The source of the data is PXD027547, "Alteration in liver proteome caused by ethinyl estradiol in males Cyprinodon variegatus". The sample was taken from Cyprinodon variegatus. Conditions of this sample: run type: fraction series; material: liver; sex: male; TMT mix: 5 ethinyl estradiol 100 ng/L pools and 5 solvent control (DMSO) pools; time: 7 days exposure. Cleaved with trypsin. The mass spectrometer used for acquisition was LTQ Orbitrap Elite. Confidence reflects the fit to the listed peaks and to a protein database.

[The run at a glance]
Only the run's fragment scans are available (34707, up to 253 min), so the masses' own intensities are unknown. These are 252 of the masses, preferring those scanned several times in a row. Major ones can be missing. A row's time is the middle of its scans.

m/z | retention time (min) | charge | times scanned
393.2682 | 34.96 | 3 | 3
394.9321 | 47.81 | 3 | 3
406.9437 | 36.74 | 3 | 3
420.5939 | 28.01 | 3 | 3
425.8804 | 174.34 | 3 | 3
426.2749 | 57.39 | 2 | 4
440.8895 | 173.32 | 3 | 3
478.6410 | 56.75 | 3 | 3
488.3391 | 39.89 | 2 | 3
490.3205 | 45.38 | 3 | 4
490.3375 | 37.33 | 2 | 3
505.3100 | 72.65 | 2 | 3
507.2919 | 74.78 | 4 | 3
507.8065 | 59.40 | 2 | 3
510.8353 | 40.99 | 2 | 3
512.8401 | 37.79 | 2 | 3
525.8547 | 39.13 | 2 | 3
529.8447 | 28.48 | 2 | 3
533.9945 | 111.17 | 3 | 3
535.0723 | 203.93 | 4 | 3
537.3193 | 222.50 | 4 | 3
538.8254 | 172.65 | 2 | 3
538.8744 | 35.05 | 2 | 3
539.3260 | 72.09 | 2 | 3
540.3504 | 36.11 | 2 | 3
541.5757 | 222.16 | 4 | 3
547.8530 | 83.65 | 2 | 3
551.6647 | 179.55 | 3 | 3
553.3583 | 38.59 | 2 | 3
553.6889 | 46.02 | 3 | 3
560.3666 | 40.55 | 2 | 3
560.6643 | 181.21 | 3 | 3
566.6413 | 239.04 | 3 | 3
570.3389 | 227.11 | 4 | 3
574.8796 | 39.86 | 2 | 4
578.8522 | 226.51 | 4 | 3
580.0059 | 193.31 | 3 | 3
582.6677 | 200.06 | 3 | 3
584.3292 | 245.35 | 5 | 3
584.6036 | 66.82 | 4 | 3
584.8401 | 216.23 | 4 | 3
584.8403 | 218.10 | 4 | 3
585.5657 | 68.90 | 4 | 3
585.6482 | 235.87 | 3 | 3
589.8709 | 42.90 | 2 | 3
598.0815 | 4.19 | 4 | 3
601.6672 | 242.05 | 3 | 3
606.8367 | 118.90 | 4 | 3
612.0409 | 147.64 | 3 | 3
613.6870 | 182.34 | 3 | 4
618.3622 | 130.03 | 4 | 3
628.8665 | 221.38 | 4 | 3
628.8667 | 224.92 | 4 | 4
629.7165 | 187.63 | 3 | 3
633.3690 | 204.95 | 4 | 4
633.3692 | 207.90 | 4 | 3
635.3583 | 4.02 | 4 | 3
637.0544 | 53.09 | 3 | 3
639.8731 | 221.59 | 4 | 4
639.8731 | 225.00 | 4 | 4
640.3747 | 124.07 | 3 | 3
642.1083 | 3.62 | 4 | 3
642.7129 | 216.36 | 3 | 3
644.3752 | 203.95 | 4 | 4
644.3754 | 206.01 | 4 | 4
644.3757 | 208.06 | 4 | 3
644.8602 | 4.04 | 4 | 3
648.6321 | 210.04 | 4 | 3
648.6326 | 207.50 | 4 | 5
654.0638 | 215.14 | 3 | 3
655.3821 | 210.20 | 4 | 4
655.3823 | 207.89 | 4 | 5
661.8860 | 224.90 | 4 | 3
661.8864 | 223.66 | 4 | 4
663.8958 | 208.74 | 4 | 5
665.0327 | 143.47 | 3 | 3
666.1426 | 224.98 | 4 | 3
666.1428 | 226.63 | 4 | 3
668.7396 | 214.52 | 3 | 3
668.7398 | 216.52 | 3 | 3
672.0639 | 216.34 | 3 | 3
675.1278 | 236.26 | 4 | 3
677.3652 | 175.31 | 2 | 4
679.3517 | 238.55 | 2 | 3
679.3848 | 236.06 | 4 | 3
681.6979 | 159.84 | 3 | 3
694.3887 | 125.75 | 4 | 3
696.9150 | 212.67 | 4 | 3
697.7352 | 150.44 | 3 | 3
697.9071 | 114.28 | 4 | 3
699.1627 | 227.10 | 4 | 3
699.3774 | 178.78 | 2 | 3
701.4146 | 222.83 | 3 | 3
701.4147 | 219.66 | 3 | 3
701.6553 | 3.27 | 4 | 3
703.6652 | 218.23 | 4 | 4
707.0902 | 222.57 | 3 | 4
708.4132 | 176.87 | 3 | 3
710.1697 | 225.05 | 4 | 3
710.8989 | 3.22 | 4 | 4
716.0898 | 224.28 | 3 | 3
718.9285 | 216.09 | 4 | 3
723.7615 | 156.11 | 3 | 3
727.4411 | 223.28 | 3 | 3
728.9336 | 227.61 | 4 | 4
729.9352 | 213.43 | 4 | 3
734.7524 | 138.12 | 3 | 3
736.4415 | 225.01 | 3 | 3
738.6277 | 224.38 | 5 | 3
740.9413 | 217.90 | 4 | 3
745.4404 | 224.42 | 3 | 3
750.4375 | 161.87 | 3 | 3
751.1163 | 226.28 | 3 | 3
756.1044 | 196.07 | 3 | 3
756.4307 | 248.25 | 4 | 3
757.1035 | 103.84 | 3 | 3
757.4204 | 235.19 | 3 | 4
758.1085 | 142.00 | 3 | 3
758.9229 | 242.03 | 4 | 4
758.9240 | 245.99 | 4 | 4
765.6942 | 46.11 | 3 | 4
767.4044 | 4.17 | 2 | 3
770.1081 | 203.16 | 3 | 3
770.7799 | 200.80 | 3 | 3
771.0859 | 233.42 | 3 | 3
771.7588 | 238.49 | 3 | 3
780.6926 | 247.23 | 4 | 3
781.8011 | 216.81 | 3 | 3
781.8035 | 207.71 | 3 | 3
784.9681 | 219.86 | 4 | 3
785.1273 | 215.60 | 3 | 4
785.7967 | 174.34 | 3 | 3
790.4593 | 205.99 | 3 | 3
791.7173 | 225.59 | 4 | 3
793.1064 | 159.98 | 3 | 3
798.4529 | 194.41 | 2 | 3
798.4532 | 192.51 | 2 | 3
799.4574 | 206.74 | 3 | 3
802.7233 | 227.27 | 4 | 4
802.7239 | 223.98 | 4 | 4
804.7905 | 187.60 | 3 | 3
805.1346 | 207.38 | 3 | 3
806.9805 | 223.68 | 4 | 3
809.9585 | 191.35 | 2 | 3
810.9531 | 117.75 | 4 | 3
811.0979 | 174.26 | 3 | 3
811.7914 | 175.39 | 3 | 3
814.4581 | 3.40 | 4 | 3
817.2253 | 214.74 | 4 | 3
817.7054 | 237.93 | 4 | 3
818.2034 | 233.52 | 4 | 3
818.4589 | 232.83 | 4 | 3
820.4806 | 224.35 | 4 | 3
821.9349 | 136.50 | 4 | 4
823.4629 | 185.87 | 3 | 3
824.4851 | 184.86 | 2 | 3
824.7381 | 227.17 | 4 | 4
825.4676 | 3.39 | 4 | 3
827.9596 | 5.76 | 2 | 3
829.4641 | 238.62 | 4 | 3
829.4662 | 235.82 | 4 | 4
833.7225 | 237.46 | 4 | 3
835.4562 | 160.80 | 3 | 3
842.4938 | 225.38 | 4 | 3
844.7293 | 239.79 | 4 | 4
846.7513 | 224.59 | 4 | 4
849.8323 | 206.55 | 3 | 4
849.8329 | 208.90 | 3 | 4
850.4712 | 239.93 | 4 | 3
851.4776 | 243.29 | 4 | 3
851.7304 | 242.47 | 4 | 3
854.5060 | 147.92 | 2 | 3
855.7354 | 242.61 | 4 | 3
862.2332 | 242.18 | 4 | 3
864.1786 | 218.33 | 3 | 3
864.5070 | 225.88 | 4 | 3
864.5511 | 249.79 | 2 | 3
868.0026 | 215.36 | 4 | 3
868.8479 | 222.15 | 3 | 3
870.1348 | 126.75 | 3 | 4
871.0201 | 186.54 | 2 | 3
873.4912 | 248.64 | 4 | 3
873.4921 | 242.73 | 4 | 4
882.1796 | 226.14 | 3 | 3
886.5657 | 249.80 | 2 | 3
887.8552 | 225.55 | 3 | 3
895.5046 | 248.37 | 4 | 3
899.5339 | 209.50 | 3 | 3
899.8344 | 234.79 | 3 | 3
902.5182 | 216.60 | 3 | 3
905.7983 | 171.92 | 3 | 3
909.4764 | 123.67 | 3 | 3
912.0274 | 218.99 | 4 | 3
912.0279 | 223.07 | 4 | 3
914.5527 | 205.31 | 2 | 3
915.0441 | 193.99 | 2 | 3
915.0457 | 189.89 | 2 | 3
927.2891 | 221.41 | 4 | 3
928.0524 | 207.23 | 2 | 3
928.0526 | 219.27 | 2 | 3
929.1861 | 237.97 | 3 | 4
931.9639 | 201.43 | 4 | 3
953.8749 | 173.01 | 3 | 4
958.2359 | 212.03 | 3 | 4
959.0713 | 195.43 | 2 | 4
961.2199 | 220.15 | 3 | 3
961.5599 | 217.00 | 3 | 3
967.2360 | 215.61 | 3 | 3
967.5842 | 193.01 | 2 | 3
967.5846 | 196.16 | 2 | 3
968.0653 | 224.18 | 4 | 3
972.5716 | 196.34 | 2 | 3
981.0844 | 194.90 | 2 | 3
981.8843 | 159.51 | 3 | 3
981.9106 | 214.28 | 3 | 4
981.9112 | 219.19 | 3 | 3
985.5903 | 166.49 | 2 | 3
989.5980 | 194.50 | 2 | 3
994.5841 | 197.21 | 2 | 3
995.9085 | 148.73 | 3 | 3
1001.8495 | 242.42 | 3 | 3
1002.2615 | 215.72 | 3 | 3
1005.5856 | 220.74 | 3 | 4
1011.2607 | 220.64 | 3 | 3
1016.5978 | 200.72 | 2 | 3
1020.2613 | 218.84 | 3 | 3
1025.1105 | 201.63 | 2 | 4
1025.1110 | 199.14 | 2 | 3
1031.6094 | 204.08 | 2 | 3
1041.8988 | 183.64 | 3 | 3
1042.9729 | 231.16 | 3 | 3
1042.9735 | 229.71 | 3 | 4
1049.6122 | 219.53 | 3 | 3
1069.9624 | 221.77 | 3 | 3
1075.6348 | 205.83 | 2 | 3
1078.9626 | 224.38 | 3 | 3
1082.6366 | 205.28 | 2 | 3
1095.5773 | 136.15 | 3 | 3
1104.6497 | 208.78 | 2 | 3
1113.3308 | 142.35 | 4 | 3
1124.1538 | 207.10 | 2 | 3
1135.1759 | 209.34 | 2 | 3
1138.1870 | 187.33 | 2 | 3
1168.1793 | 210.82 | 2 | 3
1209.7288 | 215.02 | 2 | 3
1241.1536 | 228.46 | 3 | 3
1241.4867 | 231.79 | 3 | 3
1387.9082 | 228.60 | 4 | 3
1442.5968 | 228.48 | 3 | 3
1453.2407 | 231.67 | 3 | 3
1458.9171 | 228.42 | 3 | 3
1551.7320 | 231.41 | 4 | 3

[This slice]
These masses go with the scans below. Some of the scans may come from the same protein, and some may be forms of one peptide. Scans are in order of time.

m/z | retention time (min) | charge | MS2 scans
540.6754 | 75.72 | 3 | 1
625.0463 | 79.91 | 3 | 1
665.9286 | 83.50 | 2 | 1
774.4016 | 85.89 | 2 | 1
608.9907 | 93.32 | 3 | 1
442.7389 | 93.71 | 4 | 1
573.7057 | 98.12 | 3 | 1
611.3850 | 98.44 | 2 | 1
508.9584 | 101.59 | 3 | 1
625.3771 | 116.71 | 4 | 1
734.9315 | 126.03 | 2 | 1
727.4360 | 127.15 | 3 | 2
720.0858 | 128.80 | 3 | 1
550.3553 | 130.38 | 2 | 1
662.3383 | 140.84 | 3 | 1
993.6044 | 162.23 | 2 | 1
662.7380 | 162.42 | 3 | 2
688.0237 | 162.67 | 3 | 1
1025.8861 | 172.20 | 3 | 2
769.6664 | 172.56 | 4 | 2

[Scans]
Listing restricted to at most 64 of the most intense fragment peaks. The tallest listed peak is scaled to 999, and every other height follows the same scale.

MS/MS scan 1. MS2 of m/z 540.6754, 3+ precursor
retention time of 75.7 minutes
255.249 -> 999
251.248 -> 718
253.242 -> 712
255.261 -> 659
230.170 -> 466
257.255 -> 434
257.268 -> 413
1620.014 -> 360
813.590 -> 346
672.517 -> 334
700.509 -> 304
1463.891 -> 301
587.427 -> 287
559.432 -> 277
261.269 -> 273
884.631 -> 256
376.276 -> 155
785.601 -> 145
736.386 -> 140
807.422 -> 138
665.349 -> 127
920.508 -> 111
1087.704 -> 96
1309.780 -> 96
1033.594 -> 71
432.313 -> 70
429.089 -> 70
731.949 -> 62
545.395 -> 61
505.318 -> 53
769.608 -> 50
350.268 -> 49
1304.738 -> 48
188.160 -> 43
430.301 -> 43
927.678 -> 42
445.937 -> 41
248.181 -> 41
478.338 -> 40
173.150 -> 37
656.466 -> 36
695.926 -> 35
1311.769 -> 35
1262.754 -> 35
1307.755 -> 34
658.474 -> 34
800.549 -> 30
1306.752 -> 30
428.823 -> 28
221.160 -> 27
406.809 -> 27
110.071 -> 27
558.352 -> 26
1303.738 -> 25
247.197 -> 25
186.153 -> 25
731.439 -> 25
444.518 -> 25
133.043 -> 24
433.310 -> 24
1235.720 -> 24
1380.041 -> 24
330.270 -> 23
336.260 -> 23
Annotation: y1 376.28, y2 505.32, y3 665.35, y4 736.39, y5 807.42, y6 920.51, y7 1033.59, b1 587.43, b2 700.51, b3 813.59, b4 884.63, b5++ 478.34, b6++ 558.35, a1 559.43, a2 672.52, a3 785.60, prec 1620.01, immonium C(cam) 133.04, cleaved tag 230.17
Leading candidate: [TMT6plex]-K[TMT6plex]ILAAC[Carbamidomethyl]EK[TMT6plex], probability 0.99
From: Coatomer subunit alpha (A0A3Q2DRP1)

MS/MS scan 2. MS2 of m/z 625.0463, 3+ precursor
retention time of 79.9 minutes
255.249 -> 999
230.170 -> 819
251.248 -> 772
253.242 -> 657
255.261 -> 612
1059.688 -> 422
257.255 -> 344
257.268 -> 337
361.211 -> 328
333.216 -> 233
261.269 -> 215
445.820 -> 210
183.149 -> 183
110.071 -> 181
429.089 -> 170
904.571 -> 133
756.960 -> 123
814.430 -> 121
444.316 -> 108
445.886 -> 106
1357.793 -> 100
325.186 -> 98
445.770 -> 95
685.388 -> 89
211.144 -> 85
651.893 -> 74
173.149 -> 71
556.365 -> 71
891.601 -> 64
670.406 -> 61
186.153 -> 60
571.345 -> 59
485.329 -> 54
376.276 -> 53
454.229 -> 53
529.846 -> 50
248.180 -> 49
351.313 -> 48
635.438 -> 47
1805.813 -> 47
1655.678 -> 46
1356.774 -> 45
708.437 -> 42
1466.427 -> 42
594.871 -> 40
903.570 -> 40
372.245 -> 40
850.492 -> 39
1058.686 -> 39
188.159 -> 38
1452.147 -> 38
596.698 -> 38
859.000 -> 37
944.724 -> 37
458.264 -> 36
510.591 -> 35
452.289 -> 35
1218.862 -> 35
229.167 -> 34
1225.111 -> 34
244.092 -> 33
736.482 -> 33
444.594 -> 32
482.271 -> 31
Annotation: y1 376.28, y4 891.60, y6 1059.69, y7++ 594.87, y8++ 651.89, y9++ 708.44, y10++ 756.96, b1 361.21, b2 458.26, b3 571.35, b4 685.39, b5 814.43, a1 333.22, cleaved tag 230.17
Leading candidate: [TMT6plex]-MPINEPATGK[TMT6plex]K[TMT6plex], probability 0.99
From: 4-hydroxyphenylpyruvate dioxygenase (A0A3Q2E635)

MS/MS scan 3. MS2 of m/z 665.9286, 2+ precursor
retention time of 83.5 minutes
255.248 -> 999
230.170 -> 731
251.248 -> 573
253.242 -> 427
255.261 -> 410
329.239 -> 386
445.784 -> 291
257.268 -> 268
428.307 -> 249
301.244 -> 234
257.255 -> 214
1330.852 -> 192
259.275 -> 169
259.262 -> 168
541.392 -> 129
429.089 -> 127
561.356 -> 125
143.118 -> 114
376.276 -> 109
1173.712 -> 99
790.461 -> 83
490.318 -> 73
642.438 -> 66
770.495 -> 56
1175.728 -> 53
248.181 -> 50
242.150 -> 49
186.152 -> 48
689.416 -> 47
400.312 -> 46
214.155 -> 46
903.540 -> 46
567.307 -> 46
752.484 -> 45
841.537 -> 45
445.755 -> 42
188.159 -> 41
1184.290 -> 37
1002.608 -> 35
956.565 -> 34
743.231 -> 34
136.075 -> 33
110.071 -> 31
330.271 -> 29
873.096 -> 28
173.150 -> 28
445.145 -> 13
Annotation: y1 376.28, y2 490.32, y3 561.36, y4 689.42, y5 790.46, y6 903.54, y7 1002.61, b1 329.24, b2 428.31, b3 541.39, b4 642.44, b5 770.50, b6 841.54, b5-H2O 752.48, a1 301.24, a2 400.31, prec 1330.85, cleaved tag 230.17
Leading candidate: [TMT6plex]-VVLTQANK[TMT6plex], probability 0.99
From: Protein transport protein Sec31A (A0A3Q2GPF0)

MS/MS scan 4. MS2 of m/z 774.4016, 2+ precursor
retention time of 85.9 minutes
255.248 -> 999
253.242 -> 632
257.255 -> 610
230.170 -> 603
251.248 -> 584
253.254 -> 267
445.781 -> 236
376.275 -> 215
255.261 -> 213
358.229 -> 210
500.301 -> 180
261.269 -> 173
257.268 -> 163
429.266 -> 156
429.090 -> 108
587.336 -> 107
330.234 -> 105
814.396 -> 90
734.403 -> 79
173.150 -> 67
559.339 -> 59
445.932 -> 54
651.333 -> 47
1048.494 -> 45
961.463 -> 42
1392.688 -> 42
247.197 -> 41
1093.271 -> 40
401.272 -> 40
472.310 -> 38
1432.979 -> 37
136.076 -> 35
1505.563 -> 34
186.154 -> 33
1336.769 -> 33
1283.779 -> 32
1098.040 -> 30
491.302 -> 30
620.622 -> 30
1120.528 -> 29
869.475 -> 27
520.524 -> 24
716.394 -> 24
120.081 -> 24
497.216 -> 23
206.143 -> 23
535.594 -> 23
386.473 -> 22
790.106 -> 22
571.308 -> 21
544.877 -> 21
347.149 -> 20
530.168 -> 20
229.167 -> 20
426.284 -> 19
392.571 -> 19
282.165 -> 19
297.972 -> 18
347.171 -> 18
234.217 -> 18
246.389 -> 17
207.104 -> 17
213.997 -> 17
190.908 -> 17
Annotation: y1 376.28, y2 491.30, y3 651.33, y4 814.40, y5 961.46, y6 1048.49, b1 358.23, b2 429.27, b3 500.30, b4 587.34, b5 734.40, b5-H2O 716.39, a1 330.23, a2 401.27, a3 472.31, a4 559.34, immonium F 120.08, immonium Y 136.08, cleaved tag 230.17
Leading candidate: [TMT6plex]-QAASFYC[Carbamidomethyl]DK[TMT6plex], probability 0.99
From: 4-hydroxyphenylpyruvate dioxygenase (A0A3Q2E635)

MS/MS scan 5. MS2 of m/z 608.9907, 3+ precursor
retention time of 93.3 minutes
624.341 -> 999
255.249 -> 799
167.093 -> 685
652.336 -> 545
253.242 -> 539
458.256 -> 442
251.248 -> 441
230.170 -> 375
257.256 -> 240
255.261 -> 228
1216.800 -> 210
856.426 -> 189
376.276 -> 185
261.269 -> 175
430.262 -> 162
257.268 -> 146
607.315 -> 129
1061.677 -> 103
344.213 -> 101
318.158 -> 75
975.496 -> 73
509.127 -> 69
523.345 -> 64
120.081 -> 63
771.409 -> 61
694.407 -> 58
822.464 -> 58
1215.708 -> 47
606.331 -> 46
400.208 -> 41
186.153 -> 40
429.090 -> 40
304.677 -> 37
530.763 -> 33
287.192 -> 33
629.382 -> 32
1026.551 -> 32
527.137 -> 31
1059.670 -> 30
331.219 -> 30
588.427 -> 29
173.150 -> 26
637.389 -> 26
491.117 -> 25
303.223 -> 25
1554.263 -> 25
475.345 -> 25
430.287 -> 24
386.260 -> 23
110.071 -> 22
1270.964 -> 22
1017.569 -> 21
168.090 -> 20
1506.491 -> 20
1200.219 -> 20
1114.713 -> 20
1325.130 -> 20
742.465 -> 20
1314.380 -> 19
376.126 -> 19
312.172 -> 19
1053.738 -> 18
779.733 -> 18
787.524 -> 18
Annotation: y1 376.28, y2 523.35, y3 637.39, y4 694.41, y6 822.46, y8 1026.55, b1 344.21, b2 458.26, b3 652.34, b4++ 400.21, b5 856.43, b7++ 530.76, b3-NH3++ 318.16, a2 430.26, a3 624.34, immonium H 110.07, immonium F 120.08, cleaved tag 230.17
Leading candidate: [TMT6plex]-NNH[Carbamidomethyl]FGFGAGNFK[TMT6plex], probability 0.90
From: 4-hydroxyphenylpyruvate dioxygenase (A0A3Q2E635)

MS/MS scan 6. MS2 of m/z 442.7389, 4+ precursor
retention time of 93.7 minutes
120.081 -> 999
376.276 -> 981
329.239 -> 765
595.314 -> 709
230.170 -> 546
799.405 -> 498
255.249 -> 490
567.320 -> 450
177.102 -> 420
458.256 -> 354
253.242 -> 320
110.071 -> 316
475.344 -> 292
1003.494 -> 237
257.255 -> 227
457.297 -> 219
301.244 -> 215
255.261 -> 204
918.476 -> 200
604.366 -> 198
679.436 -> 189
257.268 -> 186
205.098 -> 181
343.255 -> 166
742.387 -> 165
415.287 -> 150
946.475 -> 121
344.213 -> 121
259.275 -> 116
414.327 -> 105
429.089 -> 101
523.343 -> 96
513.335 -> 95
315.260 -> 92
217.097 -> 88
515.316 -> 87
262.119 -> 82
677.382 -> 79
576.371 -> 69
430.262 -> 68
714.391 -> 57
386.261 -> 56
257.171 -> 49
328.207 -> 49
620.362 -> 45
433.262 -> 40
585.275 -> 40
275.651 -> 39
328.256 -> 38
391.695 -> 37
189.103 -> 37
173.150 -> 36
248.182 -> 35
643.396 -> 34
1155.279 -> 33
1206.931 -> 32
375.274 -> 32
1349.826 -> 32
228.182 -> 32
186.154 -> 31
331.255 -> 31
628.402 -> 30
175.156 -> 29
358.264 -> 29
Relative to scan 5, this peptide measures about 57.02 Da lighter. The peaks in common include scan 5's b1, b2, y1 and y2. Moved by the same mass: scan 5's b3 to 595.31, b5 to 799.41.
Annotation: y1 376.28, y2 523.34, b1 344.21, b2 458.26, b3 595.31, b4 742.39, b5 799.41, b6 946.48, b7 1003.49, y1-H2O 358.26, y3-NH3 620.36, y4-NH3 677.38, b5-NH3++ 391.70, a2 430.26, a3 567.32, a4 714.39, a6 918.48, FG-CO internal 177.10, FG internal 205.10, NF internal 262.12, immonium H 110.07, immonium F 120.08, cleaved tag 230.17
Leading candidate: [TMT6plex]-NNHFGFGAGNFK[TMT6plex], probability 0.99
From: 4-hydroxyphenylpyruvate dioxygenase (A0A3Q2E635)

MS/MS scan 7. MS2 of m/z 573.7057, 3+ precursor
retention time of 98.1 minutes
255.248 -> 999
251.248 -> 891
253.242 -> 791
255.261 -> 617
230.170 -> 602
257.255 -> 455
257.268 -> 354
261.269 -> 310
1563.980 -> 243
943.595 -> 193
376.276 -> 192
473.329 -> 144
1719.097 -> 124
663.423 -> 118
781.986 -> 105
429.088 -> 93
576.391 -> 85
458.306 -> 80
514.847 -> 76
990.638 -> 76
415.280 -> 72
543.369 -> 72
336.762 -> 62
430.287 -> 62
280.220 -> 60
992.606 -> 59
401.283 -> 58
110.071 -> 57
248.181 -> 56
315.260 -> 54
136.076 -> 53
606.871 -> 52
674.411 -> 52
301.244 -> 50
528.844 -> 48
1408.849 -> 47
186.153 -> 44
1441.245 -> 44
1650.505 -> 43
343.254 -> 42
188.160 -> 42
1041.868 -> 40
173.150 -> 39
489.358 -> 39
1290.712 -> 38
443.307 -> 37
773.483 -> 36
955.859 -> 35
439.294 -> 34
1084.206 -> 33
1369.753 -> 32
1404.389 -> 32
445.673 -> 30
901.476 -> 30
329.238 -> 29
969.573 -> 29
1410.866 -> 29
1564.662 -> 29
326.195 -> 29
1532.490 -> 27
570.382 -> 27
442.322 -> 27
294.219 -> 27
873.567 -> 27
Annotation: y1 376.28, y2 489.36, y3 576.39, y4 663.42, b1++ 294.22, b3++ 415.28, b4 943.60, b5++ 528.84, b7-H2O++ 606.87, prec 1719.10, cleaved tag 230.17
Leading candidate: [TMT6plex]-K[TMT6plex]LENLSSLK[TMT6plex], probability 0.90
From: Protein phosphatase 1 regulatory subunit 7 (A0A3Q2CEA5)

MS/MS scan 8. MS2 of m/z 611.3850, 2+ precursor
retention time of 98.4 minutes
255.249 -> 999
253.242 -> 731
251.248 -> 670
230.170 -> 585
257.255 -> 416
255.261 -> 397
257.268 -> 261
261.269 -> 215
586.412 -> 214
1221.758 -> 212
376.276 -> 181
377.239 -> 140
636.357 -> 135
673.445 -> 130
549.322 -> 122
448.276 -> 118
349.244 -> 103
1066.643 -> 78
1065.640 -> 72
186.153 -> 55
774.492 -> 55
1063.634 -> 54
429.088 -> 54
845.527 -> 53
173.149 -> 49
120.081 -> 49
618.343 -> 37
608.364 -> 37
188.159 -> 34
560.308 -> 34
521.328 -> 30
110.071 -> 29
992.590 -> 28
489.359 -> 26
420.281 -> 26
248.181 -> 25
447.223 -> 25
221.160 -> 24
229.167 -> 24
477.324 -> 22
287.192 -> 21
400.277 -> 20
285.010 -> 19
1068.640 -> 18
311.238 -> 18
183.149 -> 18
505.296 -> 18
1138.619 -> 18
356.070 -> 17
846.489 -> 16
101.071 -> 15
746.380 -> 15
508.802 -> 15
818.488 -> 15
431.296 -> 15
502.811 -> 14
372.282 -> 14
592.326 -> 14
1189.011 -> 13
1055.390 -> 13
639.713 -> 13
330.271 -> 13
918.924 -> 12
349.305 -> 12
Annotation: y1 376.28, y2 489.36, y3 586.41, y4 673.45, y5 774.49, y6 845.53, b1 377.24, b2 448.28, b3 549.32, b4 636.36, b6 846.49, b4-H2O 618.34, a1 349.24, a2 420.28, a3 521.33, a4 608.36, prec 1221.76, immonium F 120.08, cleaved tag 230.17
Leading candidate: [TMT6plex]-FATSPLK[TMT6plex], probability 0.99
From: Protein transport protein Sec31A (A0A3Q2GPF0)

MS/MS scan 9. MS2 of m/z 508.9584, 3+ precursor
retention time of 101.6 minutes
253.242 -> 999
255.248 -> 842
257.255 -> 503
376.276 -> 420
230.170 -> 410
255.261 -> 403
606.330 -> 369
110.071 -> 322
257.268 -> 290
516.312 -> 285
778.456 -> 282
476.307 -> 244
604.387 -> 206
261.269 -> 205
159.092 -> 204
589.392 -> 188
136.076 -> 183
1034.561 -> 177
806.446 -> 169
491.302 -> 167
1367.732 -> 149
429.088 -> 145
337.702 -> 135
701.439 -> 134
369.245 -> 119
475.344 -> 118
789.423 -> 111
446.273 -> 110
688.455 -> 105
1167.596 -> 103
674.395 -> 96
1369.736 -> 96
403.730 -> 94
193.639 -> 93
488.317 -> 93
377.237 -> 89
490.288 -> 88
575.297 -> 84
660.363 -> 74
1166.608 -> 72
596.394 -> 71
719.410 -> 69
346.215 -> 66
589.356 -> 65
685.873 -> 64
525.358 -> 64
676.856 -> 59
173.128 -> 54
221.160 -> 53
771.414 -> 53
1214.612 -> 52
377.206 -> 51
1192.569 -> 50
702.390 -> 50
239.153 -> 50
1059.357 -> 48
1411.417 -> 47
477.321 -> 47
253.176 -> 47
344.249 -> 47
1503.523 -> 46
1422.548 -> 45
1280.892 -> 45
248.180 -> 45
Annotation: y1 376.28, y2 491.30, y3 606.33, b1++ 193.64, b3 719.41, b4 806.45, b4++ 403.73, b6 1034.56, b7++ 575.30, b2-NH3 516.31, b3-NH3 702.39, b4-NH3 789.42, a4 778.46, immonium W 159.09, cleaved tag 230.17
Leading candidate: [TMT6plex]-RFWSIDDK[TMT6plex], probability 0.99
From: 4-hydroxyphenylpyruvate dioxygenase (A0A3Q2E635)

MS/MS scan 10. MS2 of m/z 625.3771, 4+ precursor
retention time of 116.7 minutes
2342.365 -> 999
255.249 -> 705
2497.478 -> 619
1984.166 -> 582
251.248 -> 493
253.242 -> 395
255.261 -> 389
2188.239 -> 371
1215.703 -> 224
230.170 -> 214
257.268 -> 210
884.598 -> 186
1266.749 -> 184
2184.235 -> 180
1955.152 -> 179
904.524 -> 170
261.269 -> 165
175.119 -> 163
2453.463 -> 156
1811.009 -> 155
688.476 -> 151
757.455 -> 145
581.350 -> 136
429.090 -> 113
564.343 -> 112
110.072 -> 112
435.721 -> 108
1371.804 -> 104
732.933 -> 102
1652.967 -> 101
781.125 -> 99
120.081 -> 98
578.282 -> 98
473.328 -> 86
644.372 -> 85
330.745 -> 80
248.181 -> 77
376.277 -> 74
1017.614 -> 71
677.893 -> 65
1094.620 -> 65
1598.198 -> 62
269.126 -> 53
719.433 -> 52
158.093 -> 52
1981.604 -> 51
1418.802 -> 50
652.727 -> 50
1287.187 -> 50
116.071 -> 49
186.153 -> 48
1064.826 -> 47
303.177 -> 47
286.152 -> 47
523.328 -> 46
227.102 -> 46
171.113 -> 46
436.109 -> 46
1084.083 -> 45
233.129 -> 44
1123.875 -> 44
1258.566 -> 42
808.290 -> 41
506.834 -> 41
Annotation: y1 175.12, y2 303.18, y5 644.37, y6 757.46, y7 904.52, y8 1017.61, y10 1215.70, y11 1371.80, y15 1811.01, b2 688.48, b4 884.60, b5++ 506.83, b6++ 564.34, b11+++ 581.35, b13 1984.17, y1-NH3 158.09, y2-NH3 286.15, y11-NH3++ 677.89, b7-NH3 1266.75, b9-NH3++ 732.93, immonium F 120.08, cleaved tag 230.17
Leading candidate: [TMT6plex]-TK[TMT6plex]PVQDRPTLFLEVIQR, probability 0.99
From: 4-hydroxyphenylpyruvate dioxygenase (A0A3Q2E635)

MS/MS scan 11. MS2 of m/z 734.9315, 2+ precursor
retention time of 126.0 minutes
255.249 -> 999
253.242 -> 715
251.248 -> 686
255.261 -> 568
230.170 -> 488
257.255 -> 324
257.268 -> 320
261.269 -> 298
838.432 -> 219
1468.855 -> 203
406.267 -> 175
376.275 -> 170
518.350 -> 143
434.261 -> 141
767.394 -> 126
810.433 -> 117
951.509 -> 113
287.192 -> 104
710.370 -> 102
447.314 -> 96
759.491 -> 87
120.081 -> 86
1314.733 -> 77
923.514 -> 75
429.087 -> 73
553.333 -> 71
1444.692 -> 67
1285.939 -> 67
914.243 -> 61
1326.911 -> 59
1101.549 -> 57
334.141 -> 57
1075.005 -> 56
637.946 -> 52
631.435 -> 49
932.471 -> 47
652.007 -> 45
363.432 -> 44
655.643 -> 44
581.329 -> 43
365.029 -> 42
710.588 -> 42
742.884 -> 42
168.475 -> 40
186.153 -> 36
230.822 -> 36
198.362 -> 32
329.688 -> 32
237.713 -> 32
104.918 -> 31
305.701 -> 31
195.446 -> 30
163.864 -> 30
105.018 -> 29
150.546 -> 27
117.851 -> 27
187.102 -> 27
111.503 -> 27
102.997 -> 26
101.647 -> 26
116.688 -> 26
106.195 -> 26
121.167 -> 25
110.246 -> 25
Annotation: y1 376.28, y2 447.31, y3 518.35, y4 631.44, y6 759.49, b1 287.19, b2 434.26, b3 581.33, b4 710.37, b5 767.39, b6 838.43, b7 951.51, a2 406.27, a3 553.33, a6 810.43, a7 923.51, prec 1468.86, FEG internal 334.14, immonium F 120.08, cleaved tag 230.17
Leading candidate: [TMT6plex]-GFFEGAIAAK[TMT6plex], probability 0.99
From: Coatomer subunit alpha (A0A3Q2DRP1)

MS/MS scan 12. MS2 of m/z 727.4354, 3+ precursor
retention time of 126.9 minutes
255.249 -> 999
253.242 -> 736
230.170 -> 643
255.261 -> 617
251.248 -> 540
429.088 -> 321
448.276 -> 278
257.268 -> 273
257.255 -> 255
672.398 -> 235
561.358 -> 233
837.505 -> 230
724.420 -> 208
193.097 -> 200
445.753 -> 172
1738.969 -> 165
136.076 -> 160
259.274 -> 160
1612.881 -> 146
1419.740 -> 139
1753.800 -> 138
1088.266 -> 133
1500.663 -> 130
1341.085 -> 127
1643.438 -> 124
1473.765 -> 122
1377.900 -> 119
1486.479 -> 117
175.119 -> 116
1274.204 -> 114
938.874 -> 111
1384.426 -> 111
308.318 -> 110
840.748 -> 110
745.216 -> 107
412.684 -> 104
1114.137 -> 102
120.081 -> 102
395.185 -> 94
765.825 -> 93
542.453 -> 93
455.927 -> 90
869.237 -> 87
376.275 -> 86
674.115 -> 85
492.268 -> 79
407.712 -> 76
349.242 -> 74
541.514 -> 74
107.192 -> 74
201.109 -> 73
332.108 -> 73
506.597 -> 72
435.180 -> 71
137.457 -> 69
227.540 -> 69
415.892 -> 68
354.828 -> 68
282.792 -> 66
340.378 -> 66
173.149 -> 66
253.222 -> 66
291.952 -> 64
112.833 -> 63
Annotation: y1 376.28, y8++ 672.40, b2 448.28, b3 561.36, b4 724.42, b5 837.51, a1 349.24, immonium F 120.08, immonium Y 136.08, cleaved tag 230.17
Leading candidate: [TMT6plex]-FAIYLPPK[TMT6plex]AETDK[TMT6plex], probability 0.60
From: S-formylglutathione hydrolase (A0A3Q2CQT8), if the peptide is right

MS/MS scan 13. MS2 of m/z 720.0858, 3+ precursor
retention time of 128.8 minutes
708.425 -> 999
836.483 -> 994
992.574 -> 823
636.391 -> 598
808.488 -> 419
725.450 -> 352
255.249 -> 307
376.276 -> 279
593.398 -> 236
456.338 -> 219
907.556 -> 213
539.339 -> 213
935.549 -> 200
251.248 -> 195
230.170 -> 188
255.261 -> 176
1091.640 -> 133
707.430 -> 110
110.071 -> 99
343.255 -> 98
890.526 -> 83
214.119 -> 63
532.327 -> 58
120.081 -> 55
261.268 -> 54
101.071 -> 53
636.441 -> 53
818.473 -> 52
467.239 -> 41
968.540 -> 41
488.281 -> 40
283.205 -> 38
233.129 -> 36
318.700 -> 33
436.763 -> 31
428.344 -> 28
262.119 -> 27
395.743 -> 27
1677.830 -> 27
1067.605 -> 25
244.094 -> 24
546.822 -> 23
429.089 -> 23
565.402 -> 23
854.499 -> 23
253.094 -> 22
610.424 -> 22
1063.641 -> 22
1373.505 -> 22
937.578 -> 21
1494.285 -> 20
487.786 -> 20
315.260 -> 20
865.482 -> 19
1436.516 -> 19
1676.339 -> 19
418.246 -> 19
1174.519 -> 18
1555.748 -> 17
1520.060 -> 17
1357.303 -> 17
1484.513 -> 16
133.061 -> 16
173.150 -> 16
Annotation: y1 376.28, y2 539.34, y3 636.39, y3++ 318.70, y4 707.43, y5 854.50, y6 968.54, y7 1067.61, b1 343.26, b2 456.34, b3 593.40, b4 708.43, b5 836.48, b6 935.55, b7 992.57, b8 1091.64, b5-H2O 818.47, b7-H2O++ 487.79, b7-NH3++ 488.28, a1 315.26, a2 428.34, a3 565.40, a5 808.49, a6 907.56, a8 1063.64, VN internal 214.12, DQ internal 244.09, HD internal 253.09, NF internal 262.12, immonium Q 101.07, immonium H 110.07, immonium F 120.08, cleaved tag 230.17
Leading candidate: [TMT6plex]-LLHDQVGVVNFAPYK[TMT6plex], probability 0.99
From: Coatomer subunit alpha (A0A3Q2DRP1)

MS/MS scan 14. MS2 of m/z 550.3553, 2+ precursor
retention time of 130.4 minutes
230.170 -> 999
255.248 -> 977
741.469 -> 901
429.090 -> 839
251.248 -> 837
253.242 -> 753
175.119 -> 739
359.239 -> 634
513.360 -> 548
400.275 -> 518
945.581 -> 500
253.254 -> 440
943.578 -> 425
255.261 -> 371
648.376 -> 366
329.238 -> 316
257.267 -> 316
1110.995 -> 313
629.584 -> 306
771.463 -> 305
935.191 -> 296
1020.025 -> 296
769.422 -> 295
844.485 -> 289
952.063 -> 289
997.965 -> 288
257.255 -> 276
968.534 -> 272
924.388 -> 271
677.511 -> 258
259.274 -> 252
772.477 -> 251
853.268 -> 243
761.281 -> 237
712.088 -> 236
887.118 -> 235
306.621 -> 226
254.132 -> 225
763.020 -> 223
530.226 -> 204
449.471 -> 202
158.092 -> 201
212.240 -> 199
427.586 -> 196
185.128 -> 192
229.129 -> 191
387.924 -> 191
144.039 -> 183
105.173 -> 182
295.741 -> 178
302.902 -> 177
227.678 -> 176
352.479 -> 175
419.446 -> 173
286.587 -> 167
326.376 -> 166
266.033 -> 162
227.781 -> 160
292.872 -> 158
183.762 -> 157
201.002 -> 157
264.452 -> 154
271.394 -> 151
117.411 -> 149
Annotation: y1 175.12, y3 359.24, b1 329.24, b2 400.28, b3 513.36, b5 741.47, y1-NH3 158.09, y2-NH3 229.13, cleaved tag 230.17
Leading candidate: [TMT6plex]-VALLDLAR, probability 0.45
From: RAB3 GTPase activating protein subunit 2 (non-catalytic) (A0A3Q2DUU5), if the peptide is right

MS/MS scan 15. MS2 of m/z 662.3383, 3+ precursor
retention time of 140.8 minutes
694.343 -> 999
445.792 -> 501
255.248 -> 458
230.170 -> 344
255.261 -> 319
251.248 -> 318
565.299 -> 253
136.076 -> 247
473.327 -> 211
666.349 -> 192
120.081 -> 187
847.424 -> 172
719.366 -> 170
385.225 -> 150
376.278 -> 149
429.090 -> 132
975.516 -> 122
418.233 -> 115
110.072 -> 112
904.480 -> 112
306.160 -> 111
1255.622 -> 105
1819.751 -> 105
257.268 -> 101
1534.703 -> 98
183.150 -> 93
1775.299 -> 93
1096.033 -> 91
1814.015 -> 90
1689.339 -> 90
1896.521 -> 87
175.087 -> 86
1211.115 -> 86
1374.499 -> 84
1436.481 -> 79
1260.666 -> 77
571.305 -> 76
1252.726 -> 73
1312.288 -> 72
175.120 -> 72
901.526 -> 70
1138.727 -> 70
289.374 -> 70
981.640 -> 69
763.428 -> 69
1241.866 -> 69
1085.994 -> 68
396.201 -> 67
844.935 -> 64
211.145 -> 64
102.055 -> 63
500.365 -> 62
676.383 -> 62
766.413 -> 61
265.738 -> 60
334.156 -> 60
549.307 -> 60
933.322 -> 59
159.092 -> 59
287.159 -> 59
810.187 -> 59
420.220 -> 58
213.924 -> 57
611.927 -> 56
Annotation: y1 175.12, y4 420.22, y7 719.37, y8 847.42, b2 418.23, b3 565.30, b4 694.34, b6 904.48, b7 975.52, a4 666.35, immonium E 102.06, immonium F 120.08, immonium Y 136.08, cleaved tag 230.17
Leading candidate: [TMT6plex]-MGFEPLAYQGLETGSR, probability 0.99
From: 4-hydroxyphenylpyruvate dioxygenase (A0A3Q2E635)

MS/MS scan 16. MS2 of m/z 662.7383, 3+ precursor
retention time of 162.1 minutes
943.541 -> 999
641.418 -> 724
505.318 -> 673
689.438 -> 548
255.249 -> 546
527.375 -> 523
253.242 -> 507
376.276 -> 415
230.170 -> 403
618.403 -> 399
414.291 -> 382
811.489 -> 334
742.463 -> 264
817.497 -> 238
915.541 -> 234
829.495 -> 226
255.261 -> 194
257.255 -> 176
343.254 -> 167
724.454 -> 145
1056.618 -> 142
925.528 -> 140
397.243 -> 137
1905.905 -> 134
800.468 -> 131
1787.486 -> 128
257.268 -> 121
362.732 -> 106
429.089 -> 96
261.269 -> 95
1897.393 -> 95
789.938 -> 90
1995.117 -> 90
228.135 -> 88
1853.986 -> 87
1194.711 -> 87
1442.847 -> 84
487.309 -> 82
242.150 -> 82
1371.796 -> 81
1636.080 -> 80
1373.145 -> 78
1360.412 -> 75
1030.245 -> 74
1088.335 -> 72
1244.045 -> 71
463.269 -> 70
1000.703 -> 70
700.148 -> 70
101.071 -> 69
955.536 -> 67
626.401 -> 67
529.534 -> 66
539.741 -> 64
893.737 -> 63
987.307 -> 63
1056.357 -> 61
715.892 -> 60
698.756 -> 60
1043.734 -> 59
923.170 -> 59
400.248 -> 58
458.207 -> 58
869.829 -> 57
Annotation: y1 376.28, y2 505.32, y3 618.40, y4 689.44, y5 817.50, b1 343.25, b2 414.29, b3 527.38, b4 641.42, b5 742.46, b6 829.50, b7 943.54, b8 1056.62, y2-H2O 487.31, y5-NH3 800.47, y5-H2O++ 400.25, b5-H2O 724.45, b6-H2O 811.49, b7-H2O 925.53, a7 915.54, LN internal 228.14, IQ internal 242.15, immonium Q 101.07, cleaved tag 230.17
Leading candidate: [TMT6plex]-IALNTSNIIQAIEK[TMT6plex], probability 0.99
From: 4-hydroxyphenylpyruvate dioxygenase (A0A3Q2E635)

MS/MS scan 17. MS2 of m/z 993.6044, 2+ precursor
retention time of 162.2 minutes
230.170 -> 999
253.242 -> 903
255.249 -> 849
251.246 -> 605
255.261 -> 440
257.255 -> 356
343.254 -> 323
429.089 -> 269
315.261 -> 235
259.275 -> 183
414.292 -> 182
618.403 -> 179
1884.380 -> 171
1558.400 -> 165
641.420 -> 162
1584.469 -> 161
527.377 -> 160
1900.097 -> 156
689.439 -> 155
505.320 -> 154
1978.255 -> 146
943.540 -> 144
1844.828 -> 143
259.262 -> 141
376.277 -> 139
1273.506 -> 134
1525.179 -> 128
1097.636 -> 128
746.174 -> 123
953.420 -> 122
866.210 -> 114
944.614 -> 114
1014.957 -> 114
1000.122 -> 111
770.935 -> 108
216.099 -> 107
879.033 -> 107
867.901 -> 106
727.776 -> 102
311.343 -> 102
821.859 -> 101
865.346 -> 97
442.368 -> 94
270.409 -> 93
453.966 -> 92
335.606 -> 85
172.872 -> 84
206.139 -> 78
Same neutral mass as scan 16, at another charge and at about the same time. Shared peaks include scan 16's b2, b3, b4, b7, y1, y2, y3 and y4.
Annotation: y1 376.28, y2 505.32, y3 618.40, y4 689.44, b1 343.25, b2 414.29, b3 527.38, b4 641.42, b7 943.54, a1 315.26, cleaved tag 230.17
Leading candidate: [TMT6plex]-IALNTSNIIQAIEK[TMT6plex], probability 0.99
From: 4-hydroxyphenylpyruvate dioxygenase (A0A3Q2E635)

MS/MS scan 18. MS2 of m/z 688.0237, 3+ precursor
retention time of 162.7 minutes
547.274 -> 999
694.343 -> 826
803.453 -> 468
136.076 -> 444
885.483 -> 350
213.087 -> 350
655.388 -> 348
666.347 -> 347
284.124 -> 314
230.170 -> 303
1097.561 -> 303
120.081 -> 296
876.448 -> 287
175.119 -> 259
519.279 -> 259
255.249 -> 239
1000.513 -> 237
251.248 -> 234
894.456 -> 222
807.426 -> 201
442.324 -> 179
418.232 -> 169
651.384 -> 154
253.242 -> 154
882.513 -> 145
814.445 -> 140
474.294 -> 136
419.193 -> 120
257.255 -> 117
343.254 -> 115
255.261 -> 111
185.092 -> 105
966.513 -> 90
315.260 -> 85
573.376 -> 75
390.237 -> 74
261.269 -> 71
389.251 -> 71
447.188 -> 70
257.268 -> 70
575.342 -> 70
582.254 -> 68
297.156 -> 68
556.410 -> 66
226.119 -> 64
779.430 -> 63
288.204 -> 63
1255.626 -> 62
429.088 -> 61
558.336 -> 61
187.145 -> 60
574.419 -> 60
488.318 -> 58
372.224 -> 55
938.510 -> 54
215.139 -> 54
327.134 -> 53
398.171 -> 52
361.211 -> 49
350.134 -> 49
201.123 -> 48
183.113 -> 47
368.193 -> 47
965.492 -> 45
Annotation: y1 175.12, y2 288.20, y3 389.25, y4 488.32, y5 651.38, y6 814.45, y7 885.48, y8 1000.51, y9 1097.56, y11 1255.63, b2 418.23, b3 547.27, b4 694.34, b5 807.43, b6 894.46, b7 965.49, y3-NH3 372.22, b6-H2O 876.45, a2 390.24, a3 519.28, a4 666.35, a5 779.43, LS-H2O internal 183.11, PD-CO internal 185.09, TL-CO internal 187.15, LS internal 201.12, PD internal 213.09, TL internal 215.14, APD internal 284.12, YY internal 327.13, DAY internal 350.13, AYY internal 398.17, PDAY internal 447.19, immonium F 120.08, immonium Y 136.08, cleaved tag 230.17
Leading candidate: [TMT6plex]-GMEFLSAPDAYYVTLR, probability 0.99
From: 4-hydroxyphenylpyruvate dioxygenase (A0A3Q2E635)

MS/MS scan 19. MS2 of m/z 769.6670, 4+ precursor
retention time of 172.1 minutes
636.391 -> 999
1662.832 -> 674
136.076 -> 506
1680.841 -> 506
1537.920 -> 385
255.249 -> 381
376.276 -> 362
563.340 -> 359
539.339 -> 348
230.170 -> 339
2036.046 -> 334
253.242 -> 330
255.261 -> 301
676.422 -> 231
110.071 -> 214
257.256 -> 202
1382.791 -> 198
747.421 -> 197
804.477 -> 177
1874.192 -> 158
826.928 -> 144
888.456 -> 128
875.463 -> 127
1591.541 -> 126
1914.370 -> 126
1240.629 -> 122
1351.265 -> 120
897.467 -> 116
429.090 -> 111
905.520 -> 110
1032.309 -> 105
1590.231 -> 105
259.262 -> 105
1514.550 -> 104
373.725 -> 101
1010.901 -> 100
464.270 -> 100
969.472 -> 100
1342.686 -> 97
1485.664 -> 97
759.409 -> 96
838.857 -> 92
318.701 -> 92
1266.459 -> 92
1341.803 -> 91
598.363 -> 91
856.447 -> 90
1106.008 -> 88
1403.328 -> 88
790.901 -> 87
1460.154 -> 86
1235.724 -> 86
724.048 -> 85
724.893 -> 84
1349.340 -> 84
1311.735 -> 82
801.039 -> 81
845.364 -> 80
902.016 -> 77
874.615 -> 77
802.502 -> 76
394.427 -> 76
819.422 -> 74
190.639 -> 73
Annotation: y1 376.28, y2 539.34, y3 636.39, y3++ 318.70, b2 464.27, b3 563.34, b4 676.42, b5 804.48, b6 905.52, b9 1240.63, b13 1680.84, b14++ 897.47, b16 2036.05, y4-NH3 747.42, b13-H2O 1662.83, b14-H2O++ 888.46, immonium H 110.07, immonium Y 136.08, cleaved tag 230.17
Leading candidate: [TMT6plex]-YAVIQTYGDTTHTLIEYLQPYK[TMT6plex], probability 0.99
From: 4-hydroxyphenylpyruvate dioxygenase (A0A3Q2E635)

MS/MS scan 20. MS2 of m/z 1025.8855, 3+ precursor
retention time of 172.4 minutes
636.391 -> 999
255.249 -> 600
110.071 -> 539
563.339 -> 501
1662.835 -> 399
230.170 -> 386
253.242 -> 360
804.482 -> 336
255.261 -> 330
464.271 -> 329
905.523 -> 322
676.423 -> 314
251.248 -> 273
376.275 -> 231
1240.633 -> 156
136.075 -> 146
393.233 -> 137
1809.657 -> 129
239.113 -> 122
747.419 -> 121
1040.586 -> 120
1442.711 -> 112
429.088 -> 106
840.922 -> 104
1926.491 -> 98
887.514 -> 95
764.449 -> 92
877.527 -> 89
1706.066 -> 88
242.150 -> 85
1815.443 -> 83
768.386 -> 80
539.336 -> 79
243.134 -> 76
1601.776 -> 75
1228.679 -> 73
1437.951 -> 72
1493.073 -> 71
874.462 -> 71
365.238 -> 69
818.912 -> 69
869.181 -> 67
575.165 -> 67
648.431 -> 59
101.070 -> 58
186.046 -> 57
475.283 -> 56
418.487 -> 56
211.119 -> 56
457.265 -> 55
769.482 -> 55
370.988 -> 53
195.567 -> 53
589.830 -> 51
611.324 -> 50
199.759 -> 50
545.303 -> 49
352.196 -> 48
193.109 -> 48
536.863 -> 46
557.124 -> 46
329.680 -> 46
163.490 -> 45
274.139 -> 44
Same neutral mass as scan 19, at another charge and at about the same time. Shared peaks include scan 19's b3, b4, b5, b6, b9, y1, y2 and y3.
Annotation: y1 376.28, y2 539.34, y3 636.39, y4 764.45, y5 877.53, y6 1040.59, b1 393.23, b2 464.27, b3 563.34, b4 676.42, b5 804.48, b6 905.52, b9 1240.63, b13++ 840.92, y4-NH3 747.42, b6-H2O 887.51, b13-H2O 1662.84, a1 365.24, a4 648.43, TH-CO internal 211.12, TH internal 239.11, IQ internal 242.15, IE internal 243.13, HTL internal 352.20, TLIE internal 457.27, immonium Q 101.07, immonium H 110.07, immonium Y 136.08, cleaved tag 230.17
Leading candidate: [TMT6plex]-YAVIQTYGDTTHTLIEYLQPYK[TMT6plex], probability 0.99
From: 4-hydroxyphenylpyruvate dioxygenase (A0A3Q2E635)

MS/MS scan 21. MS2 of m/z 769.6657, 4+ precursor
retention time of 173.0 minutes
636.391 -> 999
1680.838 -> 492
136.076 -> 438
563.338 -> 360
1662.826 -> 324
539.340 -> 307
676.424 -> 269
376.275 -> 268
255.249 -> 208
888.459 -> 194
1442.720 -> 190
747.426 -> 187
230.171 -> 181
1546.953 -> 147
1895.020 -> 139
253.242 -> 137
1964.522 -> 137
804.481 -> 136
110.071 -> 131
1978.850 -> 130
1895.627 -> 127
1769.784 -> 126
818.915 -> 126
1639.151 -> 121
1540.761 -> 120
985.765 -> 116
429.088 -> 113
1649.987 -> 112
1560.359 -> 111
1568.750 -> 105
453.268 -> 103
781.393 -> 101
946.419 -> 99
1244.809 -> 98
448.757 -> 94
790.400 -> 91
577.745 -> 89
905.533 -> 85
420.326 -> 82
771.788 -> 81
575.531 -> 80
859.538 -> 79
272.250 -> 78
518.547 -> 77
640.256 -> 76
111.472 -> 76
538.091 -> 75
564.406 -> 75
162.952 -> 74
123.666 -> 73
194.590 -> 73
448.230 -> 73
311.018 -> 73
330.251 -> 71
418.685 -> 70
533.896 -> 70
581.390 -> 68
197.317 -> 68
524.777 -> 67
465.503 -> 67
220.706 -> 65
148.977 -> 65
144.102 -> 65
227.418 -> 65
The same neutral mass as scan 20, in a different charge state. Recurring here: that scan's b3, b4, b5, b6, y1, y2 and y3.
Annotation: y1 376.28, y2 539.34, y3 636.39, b3 563.34, b4 676.42, b5 804.48, b6 905.53, b12++ 790.40, b13 1680.84, y4-NH3 747.43, b12-H2O++ 781.39, b13-H2O 1662.83, b14-H2O++ 888.46, immonium H 110.07, immonium Y 136.08, cleaved tag 230.17
Leading candidate: [TMT6plex]-YAVIQTYGDTTHTLIEYLQPYK[TMT6plex], probability 0.90
From: 4-hydroxyphenylpyruvate dioxygenase (A0A3Q2E635)

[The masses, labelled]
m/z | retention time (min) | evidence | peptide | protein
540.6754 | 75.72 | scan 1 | [TMT6plex]-K[TMT6plex]ILAAC[Carbamidomethyl]EK[TMT6plex] | Coatomer subunit alpha (A0A3Q2DRP1)
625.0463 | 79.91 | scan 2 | [TMT6plex]-MPINEPATGK[TMT6plex]K[TMT6plex] | 4-hydroxyphenylpyruvate dioxygenase (A0A3Q2E635)
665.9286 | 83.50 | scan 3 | [TMT6plex]-VVLTQANK[TMT6plex] | Protein transport protein Sec31A (A0A3Q2GPF0)
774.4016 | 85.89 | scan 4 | [TMT6plex]-QAASFYC[Carbamidomethyl]DK[TMT6plex] | 4-hydroxyphenylpyruvate dioxygenase (A0A3Q2E635)
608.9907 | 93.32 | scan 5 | [TMT6plex]-NNH[Carbamidomethyl]FGFGAGNFK[TMT6plex] | 4-hydroxyphenylpyruvate dioxygenase (A0A3Q2E635)
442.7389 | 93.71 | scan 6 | [TMT6plex]-NNHFGFGAGNFK[TMT6plex] | 4-hydroxyphenylpyruvate dioxygenase (A0A3Q2E635)
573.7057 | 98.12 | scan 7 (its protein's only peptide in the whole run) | [TMT6plex]-K[TMT6plex]LENLSSLK[TMT6plex] | Protein phosphatase 1 regulatory subunit 7 (A0A3Q2CEA5) (rests on one peptide)
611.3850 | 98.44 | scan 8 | [TMT6plex]-FATSPLK[TMT6plex] | Protein transport protein Sec31A (A0A3Q2GPF0)
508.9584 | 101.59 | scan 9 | [TMT6plex]-RFWSIDDK[TMT6plex] | 4-hydroxyphenylpyruvate dioxygenase (A0A3Q2E635)
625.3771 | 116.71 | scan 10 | [TMT6plex]-TK[TMT6plex]PVQDRPTLFLEVIQR | 4-hydroxyphenylpyruvate dioxygenase (A0A3Q2E635)
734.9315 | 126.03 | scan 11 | [TMT6plex]-GFFEGAIAAK[TMT6plex] | Coatomer subunit alpha (A0A3Q2DRP1)
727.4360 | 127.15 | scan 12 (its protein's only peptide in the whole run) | [TMT6plex]-FAIYLPPK[TMT6plex]AETDK[TMT6plex] (uncertain) | S-formylglutathione hydrolase (A0A3Q2CQT8), if the peptide is right (rests on one peptide)
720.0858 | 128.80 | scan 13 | [TMT6plex]-LLHDQVGVVNFAPYK[TMT6plex] | Coatomer subunit alpha (A0A3Q2DRP1)
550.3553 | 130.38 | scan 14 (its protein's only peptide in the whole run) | [TMT6plex]-VALLDLAR (only a guess) | RAB3 GTPase activating protein subunit 2 (non-catalytic) (A0A3Q2DUU5), if the peptide is right (rests on one peptide)
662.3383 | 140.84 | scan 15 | [TMT6plex]-MGFEPLAYQGLETGSR | 4-hydroxyphenylpyruvate dioxygenase (A0A3Q2E635)
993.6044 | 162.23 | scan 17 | [TMT6plex]-IALNTSNIIQAIEK[TMT6plex] | 4-hydroxyphenylpyruvate dioxygenase (A0A3Q2E635)
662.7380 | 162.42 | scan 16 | [TMT6plex]-IALNTSNIIQAIEK[TMT6plex] | 4-hydroxyphenylpyruvate dioxygenase (A0A3Q2E635)
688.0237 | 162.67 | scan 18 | [TMT6plex]-GMEFLSAPDAYYVTLR | 4-hydroxyphenylpyruvate dioxygenase (A0A3Q2E635)
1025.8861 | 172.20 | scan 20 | [TMT6plex]-YAVIQTYGDTTHTLIEYLQPYK[TMT6plex] | 4-hydroxyphenylpyruvate dioxygenase (A0A3Q2E635)
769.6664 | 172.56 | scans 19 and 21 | [TMT6plex]-YAVIQTYGDTTHTLIEYLQPYK[TMT6plex] | 4-hydroxyphenylpyruvate dioxygenase (A0A3Q2E635)

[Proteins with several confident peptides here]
- Scans 1, 11 and 13: 3 peptides of Coatomer subunit alpha (A0A3Q2DRP1). These scans cover residues 816-825, 940-954 and 1141-1148 of its 1222 residues.
- Scans 2, 4, 5, 6, 9, 10, 15, 16, 17, 18, 19, 20 and 21: 9 peptides of 4-hydroxyphenylpyruvate dioxygenase (A0A3Q2E635). These scans cover residues 31-55, 133-154, 209-216, 239-249, 268-281, 286-301 and 338-366 of its 395 residues.
- Scans 3 and 8: 2 peptides of Protein transport protein Sec31A (A0A3Q2GPF0). These scans cover residues 248-254 and 1344-1351 of its 1354 residues.